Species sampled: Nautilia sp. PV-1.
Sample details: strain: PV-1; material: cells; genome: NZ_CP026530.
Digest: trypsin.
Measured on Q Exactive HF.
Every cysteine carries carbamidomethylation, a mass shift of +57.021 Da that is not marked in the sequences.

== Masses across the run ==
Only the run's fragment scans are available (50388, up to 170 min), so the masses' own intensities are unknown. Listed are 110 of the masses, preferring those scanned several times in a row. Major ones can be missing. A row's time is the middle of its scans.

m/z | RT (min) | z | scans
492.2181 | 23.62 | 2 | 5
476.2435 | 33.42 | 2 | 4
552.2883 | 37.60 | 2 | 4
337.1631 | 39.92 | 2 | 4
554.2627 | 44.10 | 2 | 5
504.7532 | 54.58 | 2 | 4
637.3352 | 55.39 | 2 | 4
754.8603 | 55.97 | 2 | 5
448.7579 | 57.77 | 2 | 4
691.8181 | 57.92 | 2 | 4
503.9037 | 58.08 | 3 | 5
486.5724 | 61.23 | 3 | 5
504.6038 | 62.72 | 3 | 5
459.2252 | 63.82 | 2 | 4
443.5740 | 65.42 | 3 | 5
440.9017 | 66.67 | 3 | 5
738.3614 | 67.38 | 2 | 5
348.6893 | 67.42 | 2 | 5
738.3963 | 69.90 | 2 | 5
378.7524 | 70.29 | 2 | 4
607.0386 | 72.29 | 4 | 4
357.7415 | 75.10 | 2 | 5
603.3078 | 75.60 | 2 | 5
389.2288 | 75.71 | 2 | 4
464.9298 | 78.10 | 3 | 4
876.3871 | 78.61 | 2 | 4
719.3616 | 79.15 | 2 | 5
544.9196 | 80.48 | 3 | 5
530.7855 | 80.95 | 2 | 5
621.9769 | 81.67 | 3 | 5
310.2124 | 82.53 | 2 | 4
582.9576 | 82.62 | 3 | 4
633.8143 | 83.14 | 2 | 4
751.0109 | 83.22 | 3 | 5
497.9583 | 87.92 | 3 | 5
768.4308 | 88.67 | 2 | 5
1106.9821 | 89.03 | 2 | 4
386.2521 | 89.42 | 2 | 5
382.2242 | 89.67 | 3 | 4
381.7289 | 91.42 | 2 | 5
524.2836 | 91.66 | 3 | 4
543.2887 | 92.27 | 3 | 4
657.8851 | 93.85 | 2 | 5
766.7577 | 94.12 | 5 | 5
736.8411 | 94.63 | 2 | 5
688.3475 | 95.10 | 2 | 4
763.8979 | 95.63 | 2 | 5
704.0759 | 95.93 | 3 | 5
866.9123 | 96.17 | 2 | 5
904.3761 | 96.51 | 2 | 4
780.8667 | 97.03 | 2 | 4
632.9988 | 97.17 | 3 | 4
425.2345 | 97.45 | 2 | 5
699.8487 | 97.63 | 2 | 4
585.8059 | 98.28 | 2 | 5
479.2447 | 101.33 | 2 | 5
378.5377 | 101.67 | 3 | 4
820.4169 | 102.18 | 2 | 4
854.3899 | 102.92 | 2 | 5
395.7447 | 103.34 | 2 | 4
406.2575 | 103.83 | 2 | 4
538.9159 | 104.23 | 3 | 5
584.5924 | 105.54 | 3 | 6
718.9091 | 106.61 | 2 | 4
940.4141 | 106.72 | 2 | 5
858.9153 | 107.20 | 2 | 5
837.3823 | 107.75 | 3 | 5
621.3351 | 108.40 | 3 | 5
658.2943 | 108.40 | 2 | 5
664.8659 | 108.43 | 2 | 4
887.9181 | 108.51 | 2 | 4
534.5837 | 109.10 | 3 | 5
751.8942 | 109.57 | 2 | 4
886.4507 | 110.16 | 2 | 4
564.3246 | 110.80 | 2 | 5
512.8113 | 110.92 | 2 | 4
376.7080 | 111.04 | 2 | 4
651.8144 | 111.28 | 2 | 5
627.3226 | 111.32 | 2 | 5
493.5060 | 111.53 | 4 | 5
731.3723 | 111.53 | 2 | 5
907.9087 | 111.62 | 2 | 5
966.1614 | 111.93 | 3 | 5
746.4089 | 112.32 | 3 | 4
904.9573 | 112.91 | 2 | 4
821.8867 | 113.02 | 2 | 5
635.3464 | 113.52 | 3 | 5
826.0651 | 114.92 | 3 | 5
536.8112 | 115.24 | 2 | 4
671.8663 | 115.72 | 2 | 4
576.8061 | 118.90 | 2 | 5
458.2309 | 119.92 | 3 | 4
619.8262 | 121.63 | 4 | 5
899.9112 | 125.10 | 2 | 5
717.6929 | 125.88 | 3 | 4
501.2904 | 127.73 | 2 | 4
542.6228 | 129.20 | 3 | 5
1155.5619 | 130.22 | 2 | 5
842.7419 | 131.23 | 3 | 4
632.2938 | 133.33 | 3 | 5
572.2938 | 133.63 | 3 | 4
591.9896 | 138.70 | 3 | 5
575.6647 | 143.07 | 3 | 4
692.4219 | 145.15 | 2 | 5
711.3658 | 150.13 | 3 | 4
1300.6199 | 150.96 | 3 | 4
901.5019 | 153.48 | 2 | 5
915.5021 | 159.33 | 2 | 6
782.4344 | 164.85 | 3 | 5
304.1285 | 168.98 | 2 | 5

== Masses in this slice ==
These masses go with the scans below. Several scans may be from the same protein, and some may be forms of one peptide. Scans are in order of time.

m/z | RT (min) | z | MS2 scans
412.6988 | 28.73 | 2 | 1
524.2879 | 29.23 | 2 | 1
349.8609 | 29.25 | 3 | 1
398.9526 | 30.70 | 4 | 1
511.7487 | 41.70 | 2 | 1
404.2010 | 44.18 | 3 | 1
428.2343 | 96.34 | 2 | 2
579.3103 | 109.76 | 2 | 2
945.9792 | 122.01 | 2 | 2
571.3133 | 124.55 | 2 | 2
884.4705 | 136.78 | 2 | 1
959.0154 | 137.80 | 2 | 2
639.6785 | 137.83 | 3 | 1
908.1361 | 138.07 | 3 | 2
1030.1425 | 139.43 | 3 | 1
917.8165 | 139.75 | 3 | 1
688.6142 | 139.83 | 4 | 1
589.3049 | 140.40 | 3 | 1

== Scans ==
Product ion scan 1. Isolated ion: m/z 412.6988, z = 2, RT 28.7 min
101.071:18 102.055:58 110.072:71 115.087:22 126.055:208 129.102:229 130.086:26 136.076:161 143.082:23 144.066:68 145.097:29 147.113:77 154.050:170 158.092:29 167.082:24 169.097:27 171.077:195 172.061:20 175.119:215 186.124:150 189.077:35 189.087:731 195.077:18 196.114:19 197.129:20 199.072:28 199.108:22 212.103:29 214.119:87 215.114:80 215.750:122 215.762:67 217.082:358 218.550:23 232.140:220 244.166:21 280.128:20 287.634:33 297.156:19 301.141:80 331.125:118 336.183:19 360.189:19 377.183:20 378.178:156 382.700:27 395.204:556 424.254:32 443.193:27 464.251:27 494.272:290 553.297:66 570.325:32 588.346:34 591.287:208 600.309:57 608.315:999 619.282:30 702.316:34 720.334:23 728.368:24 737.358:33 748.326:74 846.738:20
Interpretation: SENVYGR (prob. 99%)
Protein: Indolepyruvate oxidoreductase subunit IorA (NAMH_0992, B9L9T4, Nautilia profundicola)
Peak identities: 608.32 is y5+; 189.09 is a2+; 395.20 is y3+; 217.08 is b2+; 494.27 is y4+; 232.14 is y2+; 175.12 is y1+; 591.29 is y5-NH3+; 136.08 is imm Y; 378.18 is y3-NH3+; 186.12 is int. NV-CO; 331.13 is b3+; 214.12 is int. NV; 215.11 is y2-NH3+; 102.06 is imm E; 737.36 is y6+; 158.09 is y1-NH3+; 199.07 is b2-H2O+; 720.33 is y6-NH3+; 377.18 is int. NVY

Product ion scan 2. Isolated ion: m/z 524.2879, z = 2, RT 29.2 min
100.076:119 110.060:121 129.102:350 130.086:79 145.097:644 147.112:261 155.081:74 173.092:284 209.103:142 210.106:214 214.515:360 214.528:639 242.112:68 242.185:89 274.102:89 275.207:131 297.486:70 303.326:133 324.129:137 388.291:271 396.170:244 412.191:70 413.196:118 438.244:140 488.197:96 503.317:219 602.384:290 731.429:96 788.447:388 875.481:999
Interpretation: ATSGEVDIKK (prob. 99%)
Protein: Indolepyruvate oxidoreductase subunit IorA (NAMH_0992, B9L9T4, Nautilia profundicola)
Peak identities: 875.48 is y8+; 145.10 is a2+; 788.45 is y7+; 129.10 is y1-H2O+; 602.38 is y5+; 173.09 is b2+; 388.29 is y3+; 147.11 is y1+; 503.32 is y4+; 438.24 is y8++; 275.21 is y2+; 731.43 is y6+; 242.19 is int. IK; 274.10 is int. SGE; 130.09 is y1-NH3+; 155.08 is b2-H2O+; 242.11 is b3-H2O+

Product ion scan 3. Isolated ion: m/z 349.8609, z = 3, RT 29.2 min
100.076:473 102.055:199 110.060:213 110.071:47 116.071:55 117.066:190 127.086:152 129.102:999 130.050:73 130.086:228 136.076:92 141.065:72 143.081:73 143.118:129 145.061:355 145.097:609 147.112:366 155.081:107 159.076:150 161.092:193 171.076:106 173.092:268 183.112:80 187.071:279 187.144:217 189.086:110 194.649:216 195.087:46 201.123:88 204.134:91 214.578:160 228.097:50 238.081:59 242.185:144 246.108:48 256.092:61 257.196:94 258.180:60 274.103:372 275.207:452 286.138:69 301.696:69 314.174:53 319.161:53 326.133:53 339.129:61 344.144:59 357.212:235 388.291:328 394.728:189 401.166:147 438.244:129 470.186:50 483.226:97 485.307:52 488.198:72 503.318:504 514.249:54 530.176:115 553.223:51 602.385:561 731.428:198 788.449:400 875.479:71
The same neutral mass as scan 2, in a different charge state and at about the same time. Shared peaks include that scan's y2+, y3+, y4+, y5+, y6+, y7+, y8+ and y8++.
Interpretation: ATSGEVDIKK (prob. 99%)
Protein: Indolepyruvate oxidoreductase subunit IorA (NAMH_0992, B9L9T4, Nautilia profundicola)
Peak identities: 129.10 is y1-H2O+; 145.10 is a2+; 602.39 is y5+; 503.32 is y4+; 275.21 is y2+; 788.45 is y7+; 274.10 is int. SGE; 147.11 is y1+; 145.06 is int. SG; 388.29 is y3+; 187.07 is int. GE; 173.09 is b2+; 357.21 is y6-H2O++; 130.09 is y1-NH3+; 194.65 is y3++; 102.06 is imm E; 731.43 is y6+; 161.09 is int. TS-CO; 117.07 is int. SG-CO; 394.73 is y7++; 159.08 is int. GE-CO; 401.17 is int. GEVD; 242.19 is int. IK; 438.24 is y8++; 189.09 is int. TS; 155.08 is b2-H2O+; 171.08 is int. TS-H2O; 257.20 is y2-H2O+; 875.48 is y8+; 301.70 is y5++; 286.14 is int. GEV; 256.09 is int. SGE-H2O; 258.18 is y2-NH3+; 344.14 is int. EVD; 326.13 is int. EVD-H2O; 485.31 is y4-H2O+; 228.10 is int. TSG-H2O; 246.11 is int. TSG

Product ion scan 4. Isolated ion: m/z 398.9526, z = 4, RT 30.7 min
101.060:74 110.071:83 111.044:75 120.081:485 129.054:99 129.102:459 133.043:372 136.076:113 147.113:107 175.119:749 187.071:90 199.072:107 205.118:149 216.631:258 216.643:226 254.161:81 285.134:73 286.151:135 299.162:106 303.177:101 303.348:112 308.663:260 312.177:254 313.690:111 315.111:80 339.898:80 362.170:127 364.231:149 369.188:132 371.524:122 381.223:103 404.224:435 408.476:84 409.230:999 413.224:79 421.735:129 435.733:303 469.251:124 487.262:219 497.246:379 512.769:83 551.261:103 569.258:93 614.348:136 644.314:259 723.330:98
Interpretation: TRKPNLCPGCPHR (prob. 90%)
Protein: Indolepyruvate oxidoreductase subunit IorA (NAMH_0992, B9L9T4, Nautilia profundicola)
Peak identities: 409.23 is y3+; 175.12 is y1+; 133.04 is imm C(cam); 435.73 is b7++; 312.18 is y2+; 205.12 is y3++; 362.17 is y6++; 723.33 is y6+; 569.26 is y4+; 512.77 is b9++; 110.07 is imm H; 315.11 is int. CPG; 285.13 is y4++

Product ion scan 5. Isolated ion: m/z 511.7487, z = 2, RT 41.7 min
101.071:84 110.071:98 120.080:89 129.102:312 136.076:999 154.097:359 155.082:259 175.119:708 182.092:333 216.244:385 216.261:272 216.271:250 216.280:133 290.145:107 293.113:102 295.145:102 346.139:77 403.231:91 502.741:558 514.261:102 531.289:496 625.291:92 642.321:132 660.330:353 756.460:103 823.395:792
Interpretation: QAYEQLDR (prob. 99%)
Protein: Indolepyruvate oxidoreductase subunit IorA (NAMH_0992, B9L9T4, Nautilia profundicola)
Peak identities: 136.08 is imm Y; 823.40 is y6+; 175.12 is y1+; 502.74 is p-H2O++; 531.29 is y4+; 660.33 is y5+; 182.09 is b2-H2O+; 642.32 is y5-H2O+; 290.15 is y2+; 514.26 is y4-NH3+; 293.11 is int. YE; 403.23 is y3+; 101.07 is a1+; 346.14 is b3-NH3+

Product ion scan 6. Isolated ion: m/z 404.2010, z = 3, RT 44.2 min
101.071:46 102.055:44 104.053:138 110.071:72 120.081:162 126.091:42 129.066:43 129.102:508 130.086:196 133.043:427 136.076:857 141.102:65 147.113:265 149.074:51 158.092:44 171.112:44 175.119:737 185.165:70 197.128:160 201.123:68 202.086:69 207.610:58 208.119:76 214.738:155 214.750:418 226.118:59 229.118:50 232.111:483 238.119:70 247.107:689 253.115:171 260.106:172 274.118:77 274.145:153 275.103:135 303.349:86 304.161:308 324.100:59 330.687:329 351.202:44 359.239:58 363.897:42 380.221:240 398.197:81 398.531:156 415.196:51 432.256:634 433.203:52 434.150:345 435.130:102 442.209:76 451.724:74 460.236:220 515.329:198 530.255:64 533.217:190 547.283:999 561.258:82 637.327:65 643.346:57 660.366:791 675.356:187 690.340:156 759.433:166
Interpretation: QYCVLDKER (prob. 99%)
Protein: Indolepyruvate oxidoreductase subunit IorA (NAMH_0992, B9L9T4, Nautilia profundicola)
Peak identities: 547.28 is y4+; 136.08 is imm Y; 660.37 is y5+; 175.12 is y1+; 432.26 is y3+; 232.11 is int. CV-CO; 133.04 is imm C(cam); 434.15 is b3-H2O+; 330.69 is y5++; 304.16 is y2+; 380.22 is y6++; 460.24 is y7++; 533.22 is b4-H2O+; 260.11 is int. CV; 759.43 is y6+; 274.15 is y4++; 275.10 is b2-NH3+; 435.13 is b3-NH3+; 398.20 is p-H2O+++; 274.12 is b2-H2O+; 208.12 is y3-NH3++; 451.72 is y7-NH3++; 201.12 is int. LD-CO; 530.26 is y4-NH3+; 324.10 is int. YC; 229.12 is int. LD; 101.07 is a1+; 158.09 is y1-NH3+; 102.06 is imm E

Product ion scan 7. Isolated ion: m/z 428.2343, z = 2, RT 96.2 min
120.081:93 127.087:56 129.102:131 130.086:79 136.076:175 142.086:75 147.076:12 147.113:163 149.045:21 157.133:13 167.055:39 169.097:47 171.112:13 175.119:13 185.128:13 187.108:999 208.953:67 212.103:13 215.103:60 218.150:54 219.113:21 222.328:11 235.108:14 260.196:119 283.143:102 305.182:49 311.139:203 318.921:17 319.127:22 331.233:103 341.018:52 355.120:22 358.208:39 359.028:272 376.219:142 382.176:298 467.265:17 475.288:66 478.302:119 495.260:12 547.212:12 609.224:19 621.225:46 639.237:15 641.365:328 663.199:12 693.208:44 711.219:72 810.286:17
Interpretation: DVYFAIK (prob. 85%)
Protein: Indolepyruvate oxidoreductase subunit IorA (NAMH_0992, B9L9T4, Nautilia profundicola)
Peak identities: 187.11 is a2+; 641.37 is y5+; 382.18 is int. YFA; 311.14 is int. YF; 136.08 is imm Y; 147.11 is y1+; 129.10 is y1-H2O+; 260.20 is y2+; 478.30 is y4+; 331.23 is y3+; 283.14 is int. YF-CO; 120.08 is imm F; 130.09 is y1-NH3+; 215.10 is b2+; 219.11 is int. FA; 185.13 is int. AI; 157.13 is int. AI-CO; 495.26 is int. YFAI

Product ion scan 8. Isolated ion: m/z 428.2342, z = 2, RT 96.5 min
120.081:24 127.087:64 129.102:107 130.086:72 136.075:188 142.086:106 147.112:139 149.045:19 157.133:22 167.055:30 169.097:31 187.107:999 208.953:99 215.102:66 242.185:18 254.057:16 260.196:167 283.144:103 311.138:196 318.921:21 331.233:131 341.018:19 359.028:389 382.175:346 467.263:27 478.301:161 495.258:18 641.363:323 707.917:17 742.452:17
The same precursor as scan 7 and at about the same time. The peaks in common include that scan's b2+, y1+, y2+, y3+, y4+ and y5+.
Interpretation: DVYFAIK (prob. 90%)
Protein: Indolepyruvate oxidoreductase subunit IorA (NAMH_0992, B9L9T4, Nautilia profundicola)
Peak identities: 187.11 is a2+; 382.18 is int. YFA; 641.36 is y5+; 311.14 is int. YF; 136.08 is imm Y; 260.20 is y2+; 478.30 is y4+; 147.11 is y1+; 331.23 is y3+; 129.10 is y1-H2O+; 283.14 is int. YF-CO; 130.09 is y1-NH3+; 215.10 is b2+; 120.08 is imm F; 495.26 is int. YFAI; 242.19 is y2-H2O+

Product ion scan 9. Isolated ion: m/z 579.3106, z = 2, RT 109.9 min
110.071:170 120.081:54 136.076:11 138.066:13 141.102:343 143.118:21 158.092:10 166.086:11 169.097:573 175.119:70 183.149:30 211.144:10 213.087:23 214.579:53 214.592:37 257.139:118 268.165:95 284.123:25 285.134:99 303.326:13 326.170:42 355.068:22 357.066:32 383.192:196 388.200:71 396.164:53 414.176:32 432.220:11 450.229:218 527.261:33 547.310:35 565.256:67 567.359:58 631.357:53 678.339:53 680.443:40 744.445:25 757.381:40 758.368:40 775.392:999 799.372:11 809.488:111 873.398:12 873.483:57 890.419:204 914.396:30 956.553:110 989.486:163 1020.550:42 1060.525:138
Interpretation: HFEIPVM[Oxidation]LR (prob. 99%)
Protein: Indolepyruvate oxidoreductase subunit IorA (NAMH_0992, B9L9T4, Nautilia profundicola)
Peak identities: 110.07 is imm H; 257.14 is a2+; 809.49 is y7-CH4SO+; 956.55 is y8-CH4SO+; 285.13 is b2+; 175.12 is y1+; 567.36 is y5-CH4SO+; 873.48 is y7+; 120.08 is imm F; 396.16 is b3-H2O+; 631.36 is y5+; 1020.55 is y8+; 680.44 is y6-CH4SO+; 547.31 is p-CH4SO++; 527.26 is b4+; 414.18 is b3+; 744.45 is y6+; 158.09 is y1-NH3+

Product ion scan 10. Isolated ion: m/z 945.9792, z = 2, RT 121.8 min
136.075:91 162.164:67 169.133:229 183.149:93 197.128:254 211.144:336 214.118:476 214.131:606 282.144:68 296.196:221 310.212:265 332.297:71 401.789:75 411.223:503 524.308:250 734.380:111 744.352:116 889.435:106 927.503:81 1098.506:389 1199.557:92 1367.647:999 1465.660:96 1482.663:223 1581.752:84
Interpretation: IPVVDPATPQEAYDFTK (prob. 99%)
Protein: Indolepyruvate oxidoreductase subunit IorA (NAMH_0992, B9L9T4, Nautilia profundicola)
Peak identities: 1367.65 is y12+; 411.22 is int. PVVD; 1098.51 is y9+; 211.14 is b2+; 310.21 is b3+; 197.13 is int. PV; 524.31 is b5+; 169.13 is int. PV-CO; 1482.66 is y13+; 296.20 is int. PVV; 744.35 is y6+; 889.44 is y16++; 183.15 is a2+; 1199.56 is y10+; 136.08 is imm Y; 1581.75 is y14+

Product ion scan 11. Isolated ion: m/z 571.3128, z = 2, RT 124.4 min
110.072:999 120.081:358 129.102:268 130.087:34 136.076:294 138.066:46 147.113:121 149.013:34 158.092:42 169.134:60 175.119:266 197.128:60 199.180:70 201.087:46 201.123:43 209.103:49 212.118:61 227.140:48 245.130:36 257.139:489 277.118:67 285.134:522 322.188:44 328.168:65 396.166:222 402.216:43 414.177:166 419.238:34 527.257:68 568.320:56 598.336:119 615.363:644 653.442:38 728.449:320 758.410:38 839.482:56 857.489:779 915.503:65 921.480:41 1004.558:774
Relative to scan 9, this peptide measures about 16.00 Da lighter. The peaks in common include scan 9's b2+, b3+, b4+ and y1+. Moved by the same mass: that scan's y5+ to 615.36, y6+ to 728.45, y7+ to 857.49, y8+ to 1004.56.
Interpretation: HFEIPVMLR (prob. 99%)
Protein: Indolepyruvate oxidoreductase subunit IorA (NAMH_0992, B9L9T4, Nautilia profundicola)
Peak identities: 110.07 is imm H; 857.49 is y7+; 1004.56 is y8+; 615.36 is y5+; 285.13 is b2+; 257.14 is a2+; 120.08 is imm F; 728.45 is y6+; 175.12 is y1+; 396.17 is b3-H2O+; 414.18 is b3+; 598.34 is y5-NH3+; 527.26 is b4+; 277.12 is int. FE; 328.17 is int. PVM; 169.13 is int. PV-CO; 197.13 is int. PV; 839.48 is y7-H2O+; 402.22 is y3-NH3+; 158.09 is y1-NH3+; 245.13 is int. ML

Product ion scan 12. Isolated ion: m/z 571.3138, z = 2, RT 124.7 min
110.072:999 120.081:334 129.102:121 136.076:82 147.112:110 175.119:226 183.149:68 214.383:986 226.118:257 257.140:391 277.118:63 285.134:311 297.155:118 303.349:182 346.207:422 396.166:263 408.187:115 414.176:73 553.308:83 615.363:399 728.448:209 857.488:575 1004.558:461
The same precursor as scan 11 and at about the same time. Recurring here: scan 11's b2+, b3+, y1+, y5+, y6+, y7+ and y8+.
Interpretation: HFEIPVMLR (prob. 99%)
Protein: Indolepyruvate oxidoreductase subunit IorA (NAMH_0992, B9L9T4, Nautilia profundicola)
Peak identities: 110.07 is imm H; 857.49 is y7+; 1004.56 is y8+; 615.36 is y5+; 257.14 is a2+; 120.08 is imm F; 285.13 is b2+; 396.17 is b3-H2O+; 175.12 is y1+; 728.45 is y6+; 414.18 is b3+; 277.12 is int. FE

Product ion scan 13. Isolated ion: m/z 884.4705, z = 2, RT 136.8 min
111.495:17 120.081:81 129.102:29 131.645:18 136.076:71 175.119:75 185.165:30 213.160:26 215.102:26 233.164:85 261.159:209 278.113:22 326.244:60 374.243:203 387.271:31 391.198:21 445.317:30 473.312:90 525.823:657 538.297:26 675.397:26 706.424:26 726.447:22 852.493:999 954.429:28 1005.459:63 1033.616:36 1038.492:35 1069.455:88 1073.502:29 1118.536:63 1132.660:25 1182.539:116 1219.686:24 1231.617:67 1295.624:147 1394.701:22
Interpretation: FILVILDNSTTAM[Oxidation]TGR (prob. 90%)
Protein: Indolepyruvate oxidoreductase subunit IorA (NAMH_0992, B9L9T4, Nautilia profundicola)
Peak identities: 261.16 is b2+; 374.24 is b3+; 1295.62 is y12+; 1182.54 is y11+; 473.31 is b4+; 1069.46 is y10+; 233.16 is a2+; 120.08 is imm F; 175.12 is y1+; 1005.46 is y10-CH4SO+; 1118.54 is y11-CH4SO+; 326.24 is int. ILV; 445.32 is a4+; 954.43 is y9+; 1394.70 is y13+

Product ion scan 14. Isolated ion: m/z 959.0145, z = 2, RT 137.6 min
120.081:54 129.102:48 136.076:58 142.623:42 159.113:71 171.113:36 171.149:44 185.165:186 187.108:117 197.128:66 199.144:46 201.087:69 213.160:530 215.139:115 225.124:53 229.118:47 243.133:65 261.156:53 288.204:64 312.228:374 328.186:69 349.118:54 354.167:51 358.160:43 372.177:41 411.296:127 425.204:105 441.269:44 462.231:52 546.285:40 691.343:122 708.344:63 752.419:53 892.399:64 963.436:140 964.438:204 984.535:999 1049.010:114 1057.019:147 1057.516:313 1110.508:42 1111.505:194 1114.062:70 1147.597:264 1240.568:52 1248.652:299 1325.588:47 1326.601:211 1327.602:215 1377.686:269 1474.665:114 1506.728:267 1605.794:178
Interpretation: VLVVEETYPVIEEEIR (prob. 99%)
Protein: Indolepyruvate oxidoreductase subunit IorA (NAMH_0992, B9L9T4, Nautilia profundicola)
Peak identities: 984.54 is y8+; 213.16 is b2+; 312.23 is b3+; 1248.65 is y10+; 1377.69 is y11+; 1506.73 is y12+; 1147.60 is y9+; 185.17 is a2+; 1605.79 is y13+; 411.30 is b4+; 328.19 is int. VVE; 197.13 is int. PV; 288.20 is y2+; 136.08 is imm Y; 752.42 is b7-H2O+; 229.12 is int. VE; 199.14 is int. VV; 171.15 is int. VV-CO; 441.27 is int. LVVE; 358.16 is int. VEE; 546.29 is y4+
Probable second peptide in the scan: ELEAFSQFASDLDEASR/2 at m/z 957.94, with 243.13 is b2+; 372.18 is b3+; 462.23 is y4+; 892.40 is y8+; 963.44 is y9+; 1110.51 is b10+; 1325.59 is y12+

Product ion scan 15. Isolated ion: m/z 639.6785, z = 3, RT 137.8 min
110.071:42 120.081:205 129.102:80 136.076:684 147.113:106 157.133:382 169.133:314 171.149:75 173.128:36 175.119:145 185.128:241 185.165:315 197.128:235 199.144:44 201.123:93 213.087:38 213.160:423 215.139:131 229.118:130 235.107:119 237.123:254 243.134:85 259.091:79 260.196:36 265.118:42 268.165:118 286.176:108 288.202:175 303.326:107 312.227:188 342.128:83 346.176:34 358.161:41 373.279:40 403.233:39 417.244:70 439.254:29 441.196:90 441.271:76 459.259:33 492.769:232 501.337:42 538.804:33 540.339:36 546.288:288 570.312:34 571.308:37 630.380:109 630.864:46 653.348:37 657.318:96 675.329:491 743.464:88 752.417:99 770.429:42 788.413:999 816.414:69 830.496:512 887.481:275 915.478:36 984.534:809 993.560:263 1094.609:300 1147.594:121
Same neutral mass as scan 14, at another charge and at about the same time. Shared peaks include scan 14's b2+, b3+, y2+, y4+, y8+ and y9+.
Interpretation: VLVVEETYPVIEEEIR (prob. 99%)
Protein: Indolepyruvate oxidoreductase subunit IorA (NAMH_0992, B9L9T4, Nautilia profundicola)
Peak identities: 788.41 is y6+; 984.53 is y8+; 136.08 is imm Y; 675.33 is y5+; 213.16 is b2+; 185.17 is a2+; 169.13 is int. PV-CO; 546.29 is y4+; 887.48 is y7+; 237.12 is int. TY-CO; 197.13 is int. PV; 492.77 is y8++; 312.23 is b3+; 288.20 is y2+; 175.12 is y1+; 215.14 is int. IE-CO; 229.12 is int. VE; 1147.59 is y9+; 752.42 is b7-H2O+; 657.32 is y5-H2O+; 201.12 is int. VE-CO; 243.13 is int. IE; 259.09 is int. EE; 441.27 is int. LVVE; 171.15 is int. VV-CO; 417.24 is y3+; 199.14 is int. VV; 265.12 is int. TY; 770.43 is b7+; 358.16 is int. VEE; 915.48 is b8-H2O+; 540.34 is b5+; 439.25 is int. PVIE

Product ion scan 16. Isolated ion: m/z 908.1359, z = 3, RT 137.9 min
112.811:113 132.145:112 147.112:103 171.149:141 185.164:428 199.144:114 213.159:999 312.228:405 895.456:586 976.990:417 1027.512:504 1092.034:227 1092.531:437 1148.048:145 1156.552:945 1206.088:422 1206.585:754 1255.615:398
Compared with scan 15, the neutral mass is about 805.37 Da heavier. The peaks in common include that scan's b2+ and b3+. Shifted by that mass, divided by the ion's charge: scan 15's y8++ to 895.46 (y15++ here).
Interpretation: VLVVEETYPVIEEEIRSENVYGR (prob. 90%)
Protein: Indolepyruvate oxidoreductase subunit IorA (NAMH_0992, B9L9T4, Nautilia profundicola)
Peak identities: 213.16 is b2+; 1156.55 is y19++; 1206.59 is y20++ iso1; 895.46 is y15++; 1027.51 is y17++; 1092.53 is y18++ iso1; 185.16 is a2+; 1206.09 is y20++; 976.99 is y16++; 312.23 is b3+; 1255.62 is y21++; 1092.03 is y18++; 1148.05 is y19-NH3++; 171.15 is int. VV-CO; 199.14 is int. VV

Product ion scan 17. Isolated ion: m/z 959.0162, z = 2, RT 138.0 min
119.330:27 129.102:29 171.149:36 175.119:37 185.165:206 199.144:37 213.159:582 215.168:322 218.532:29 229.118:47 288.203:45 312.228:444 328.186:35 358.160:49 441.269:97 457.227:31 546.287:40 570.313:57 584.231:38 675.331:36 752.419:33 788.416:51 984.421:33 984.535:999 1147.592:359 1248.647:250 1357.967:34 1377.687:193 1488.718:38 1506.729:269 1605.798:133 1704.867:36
Same precursor as scan 14 and at about the same time. The peaks in common include that scan's y2+, y4+, y8+, y9+, y10+, y11+, y12+ and y13+.
Interpretation: VLVVEETYPVIEEEIR (prob. 99%)
Protein: Indolepyruvate oxidoreductase subunit IorA (NAMH_0992, B9L9T4, Nautilia profundicola)
Peak identities: 984.54 is y8+; 213.16 is b2+; 312.23 is b3+; 1147.59 is y9+; 1506.73 is y12+; 1248.65 is y10+; 185.17 is a2+; 1377.69 is y11+; 1605.80 is y13+; 441.27 is int. LVVE; 788.42 is y6+; 358.16 is int. VEE; 229.12 is int. VE; 288.20 is y2+; 546.29 is y4+; 1488.72 is y12-H2O+; 175.12 is y1+; 199.14 is int. VV; 171.15 is int. VV-CO; 1704.87 is y14+; 675.33 is y5+; 328.19 is int. VVE; 752.42 is b7-H2O+; 457.23 is int. VVEE

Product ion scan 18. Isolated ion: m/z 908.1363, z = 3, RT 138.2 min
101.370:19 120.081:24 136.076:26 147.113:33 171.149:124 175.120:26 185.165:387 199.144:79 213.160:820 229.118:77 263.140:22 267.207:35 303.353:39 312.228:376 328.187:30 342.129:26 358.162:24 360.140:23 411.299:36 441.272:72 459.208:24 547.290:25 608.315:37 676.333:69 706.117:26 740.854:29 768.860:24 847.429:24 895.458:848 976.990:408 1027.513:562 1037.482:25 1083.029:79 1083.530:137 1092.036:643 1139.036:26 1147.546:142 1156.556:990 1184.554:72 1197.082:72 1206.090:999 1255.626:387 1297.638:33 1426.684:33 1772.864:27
The same precursor as scan 16 and at about the same time. The peaks in common include scan 16's b3+, y15++, y16++, y17++, y18++, y19++, y20++ and y21++.
Interpretation: VLVVEETYPVIEEEIRSENVYGR (prob. 99%)
Protein: Indolepyruvate oxidoreductase subunit IorA (NAMH_0992, B9L9T4, Nautilia profundicola)
Peak identities: 1206.09 is y20++; 1156.56 is y19++; 895.46 is y15++; 213.16 is b2+; 1092.04 is y18++; 1027.51 is y17++; 976.99 is y16++; 185.17 is a2+; 1255.63 is y21++; 312.23 is b3+; 1147.55 is y19-H2O++; 1083.53 is y18-NH3++; 171.15 is int. VV-CO; 1083.03 is y18-H2O++; 199.14 is int. VV; 229.12 is int. VE; 1197.08 is y20-H2O++; 441.27 is int. LVVE; 676.33 is y11++; 608.32 is y5+; 411.30 is b4+; 328.19 is int. VVE; 740.85 is y12++; 175.12 is y1+; 342.13 is int. EET-H2O; 136.08 is imm Y; 547.29 is y9++; 358.16 is int. VEE; 459.21 is int. VEET; 360.14 is int. EET; 263.14 is int. VY

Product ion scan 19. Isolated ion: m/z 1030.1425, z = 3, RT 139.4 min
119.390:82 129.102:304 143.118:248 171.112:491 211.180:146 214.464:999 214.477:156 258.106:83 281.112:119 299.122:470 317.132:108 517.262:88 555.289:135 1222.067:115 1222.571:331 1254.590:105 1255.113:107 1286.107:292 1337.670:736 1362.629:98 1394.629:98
Interpretation: VAEGCGAEVM[Oxidation]EYFYKPDINETINFFK picked at isotope +1 (prob. 60%)
Protein: Indolepyruvate oxidoreductase subunit IorA (NAMH_0992, B9L9T4, Nautilia profundicola), if the peptide is right
Peak identities: 1337.67 is y11+; 171.11 is b2+; 1222.57 is y19++ iso1; 129.10 is y1-H2O+; 1286.11 is y21++; 143.12 is a2+; 555.29 is y4+; 1222.07 is y19++; 1394.63 is y23++; 1362.63 is y23-CH4SO++; 258.11 is int. AEG

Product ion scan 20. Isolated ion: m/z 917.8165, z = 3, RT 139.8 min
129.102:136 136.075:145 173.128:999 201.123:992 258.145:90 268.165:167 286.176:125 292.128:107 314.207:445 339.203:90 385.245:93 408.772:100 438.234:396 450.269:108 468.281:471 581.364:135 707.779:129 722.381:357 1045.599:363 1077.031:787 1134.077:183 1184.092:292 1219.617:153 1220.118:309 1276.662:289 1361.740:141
Interpretation: TVIATIGDSTFFHSGTAPLINAVYQK (prob. 90%)
Protein: Indolepyruvate oxidoreductase subunit IorA (NAMH_0992, B9L9T4, Nautilia profundicola)
Peak identities: 173.13 is a2+; 201.12 is b2+; 1077.03 is y20++; 468.28 is b5-H2O+; 314.21 is b3+; 438.23 is y3+; 1045.60 is y9+; 722.38 is y6+; 1220.12 is y23++ iso1; 1184.09 is y22++; 268.17 is int. IAT-H2O; 1219.62 is y23++; 136.08 is imm Y; 1361.74 is y13+; 129.10 is y1-H2O+; 581.36 is b6-H2O+; 286.18 is int. IAT; 292.13 is int. YQ; 385.25 is b4+; 258.15 is y2-NH3+

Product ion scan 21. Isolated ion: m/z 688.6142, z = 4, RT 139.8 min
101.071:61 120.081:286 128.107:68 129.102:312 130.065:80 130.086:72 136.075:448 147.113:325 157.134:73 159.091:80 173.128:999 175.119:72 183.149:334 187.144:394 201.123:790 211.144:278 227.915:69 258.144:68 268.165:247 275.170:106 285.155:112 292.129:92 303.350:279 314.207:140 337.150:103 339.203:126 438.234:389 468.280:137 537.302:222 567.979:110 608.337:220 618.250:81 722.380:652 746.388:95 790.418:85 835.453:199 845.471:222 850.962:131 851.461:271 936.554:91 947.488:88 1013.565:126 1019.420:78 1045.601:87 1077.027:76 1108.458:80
The same neutral mass as scan 20, at another charge and at about the same time. The peaks in common include scan 20's b2+, b3+, y3+, y6+, y9+ and y20++.
Interpretation: TVIATIGDSTFFHSGTAPLINAVYQK (prob. 90%)
Protein: Indolepyruvate oxidoreductase subunit IorA (NAMH_0992, B9L9T4, Nautilia profundicola)
Peak identities: 173.13 is a2+; 201.12 is b2+; 722.38 is y6+; 136.08 is imm Y; 438.23 is y3+; 183.15 is int. PL-CO; 147.11 is y1+; 129.10 is y1-H2O+; 120.08 is imm F; 211.14 is int. PL; 537.30 is y4+; 608.34 is y5+; 835.45 is y7+; 314.21 is b3+; 468.28 is b5-H2O+; 285.16 is int. NAV; 275.17 is y2+; 292.13 is int. YQ; 947.49 is y17++; 1045.60 is y9+; 1077.03 is y20++; 130.09 is y1-NH3+; 258.14 is y2-NH3+; 101.07 is imm Q

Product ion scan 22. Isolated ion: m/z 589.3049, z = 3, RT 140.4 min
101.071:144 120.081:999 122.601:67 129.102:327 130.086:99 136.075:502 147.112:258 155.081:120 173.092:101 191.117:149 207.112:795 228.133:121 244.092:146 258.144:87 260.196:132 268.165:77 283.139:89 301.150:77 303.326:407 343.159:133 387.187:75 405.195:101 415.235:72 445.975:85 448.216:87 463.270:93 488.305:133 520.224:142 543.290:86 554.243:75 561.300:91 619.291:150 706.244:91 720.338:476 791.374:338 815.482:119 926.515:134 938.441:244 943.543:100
Interpretation: ATQFLPGIFATVDEEK (prob. 99%)
Protein: Indolepyruvate oxidoreductase subunit IorA (NAMH_0992, B9L9T4, Nautilia profundicola)
Peak identities: 120.08 is imm F; 720.34 is y6+; 791.37 is y7+; 129.10 is y1-H2O+; 147.11 is y1+; 938.44 is y8+; 619.29 is y5+; 101.07 is imm Q; 520.22 is y4+; 155.08 is b2-H2O+; 405.20 is y3+; 173.09 is b2+; 130.09 is y1-NH3+; 561.30 is b5+; 283.14 is b3-H2O+; 258.14 is y2-H2O+; 448.22 is b4+; 543.29 is b5-H2O+; 268.17 is int. LPG; 301.15 is b3+; 387.19 is y3-H2O+; 415.24 is int. FLPG

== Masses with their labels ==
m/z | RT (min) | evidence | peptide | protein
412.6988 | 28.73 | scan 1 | SENVYGR | Indolepyruvate oxidoreductase subunit IorA (B9L9T4)
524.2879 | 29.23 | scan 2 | ATSGEVDIKK | Indolepyruvate oxidoreductase subunit IorA (B9L9T4)
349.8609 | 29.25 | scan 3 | ATSGEVDIKK | Indolepyruvate oxidoreductase subunit IorA (B9L9T4)
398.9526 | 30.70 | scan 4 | TRKPNLCPGCPHR | Indolepyruvate oxidoreductase subunit IorA (B9L9T4)
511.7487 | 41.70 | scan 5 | QAYEQLDR | Indolepyruvate oxidoreductase subunit IorA (B9L9T4)
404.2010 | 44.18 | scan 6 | QYCVLDKER | Indolepyruvate oxidoreductase subunit IorA (B9L9T4)
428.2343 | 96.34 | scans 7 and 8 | DVYFAIK | Indolepyruvate oxidoreductase subunit IorA (B9L9T4)
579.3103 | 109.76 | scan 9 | HFEIPVM[Oxidation]LR | Indolepyruvate oxidoreductase subunit IorA (B9L9T4)
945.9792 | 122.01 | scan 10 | IPVVDPATPQEAYDFTK | Indolepyruvate oxidoreductase subunit IorA (B9L9T4)
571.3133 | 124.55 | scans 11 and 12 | HFEIPVMLR | Indolepyruvate oxidoreductase subunit IorA (B9L9T4)
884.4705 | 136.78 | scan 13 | FILVILDNSTTAM[Oxidation]TGR | Indolepyruvate oxidoreductase subunit IorA (B9L9T4)
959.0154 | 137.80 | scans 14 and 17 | VLVVEETYPVIEEEIR | Indolepyruvate oxidoreductase subunit IorA (B9L9T4)
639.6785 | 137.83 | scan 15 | VLVVEETYPVIEEEIR | Indolepyruvate oxidoreductase subunit IorA (B9L9T4)
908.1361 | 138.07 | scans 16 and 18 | VLVVEETYPVIEEEIRSENVYGR | Indolepyruvate oxidoreductase subunit IorA (B9L9T4)
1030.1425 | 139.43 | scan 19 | VAEGCGAEVM[Oxidation]EYFYKPDINETINFFK picked at isotope +1 (uncertain) | Indolepyruvate oxidoreductase subunit IorA (B9L9T4), if the peptide is right
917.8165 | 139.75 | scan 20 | TVIATIGDSTFFHSGTAPLINAVYQK | Indolepyruvate oxidoreductase subunit IorA (B9L9T4)
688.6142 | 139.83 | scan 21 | TVIATIGDSTFFHSGTAPLINAVYQK | Indolepyruvate oxidoreductase subunit IorA (B9L9T4)
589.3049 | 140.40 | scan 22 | ATQFLPGIFATVDEEK | Indolepyruvate oxidoreductase subunit IorA (B9L9T4)

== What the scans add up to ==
- Scans 1, 2, 3, 4, 5, 6, 7, 8, 9, 10, 11, 12, 13, 14, 15, 16, 17, 18, 20, 21 and 22: 13 peptides of Indolepyruvate oxidoreductase subunit IorA (NAMH_0992, B9L9T4, Nautilia profundicola). These scans cover residues 128-144, 152-160, 205-212, 286-308, 351-370, 420-445, 448-463, 470-479 and 524-548 of its 600 residues. Scan 19 may belong here too.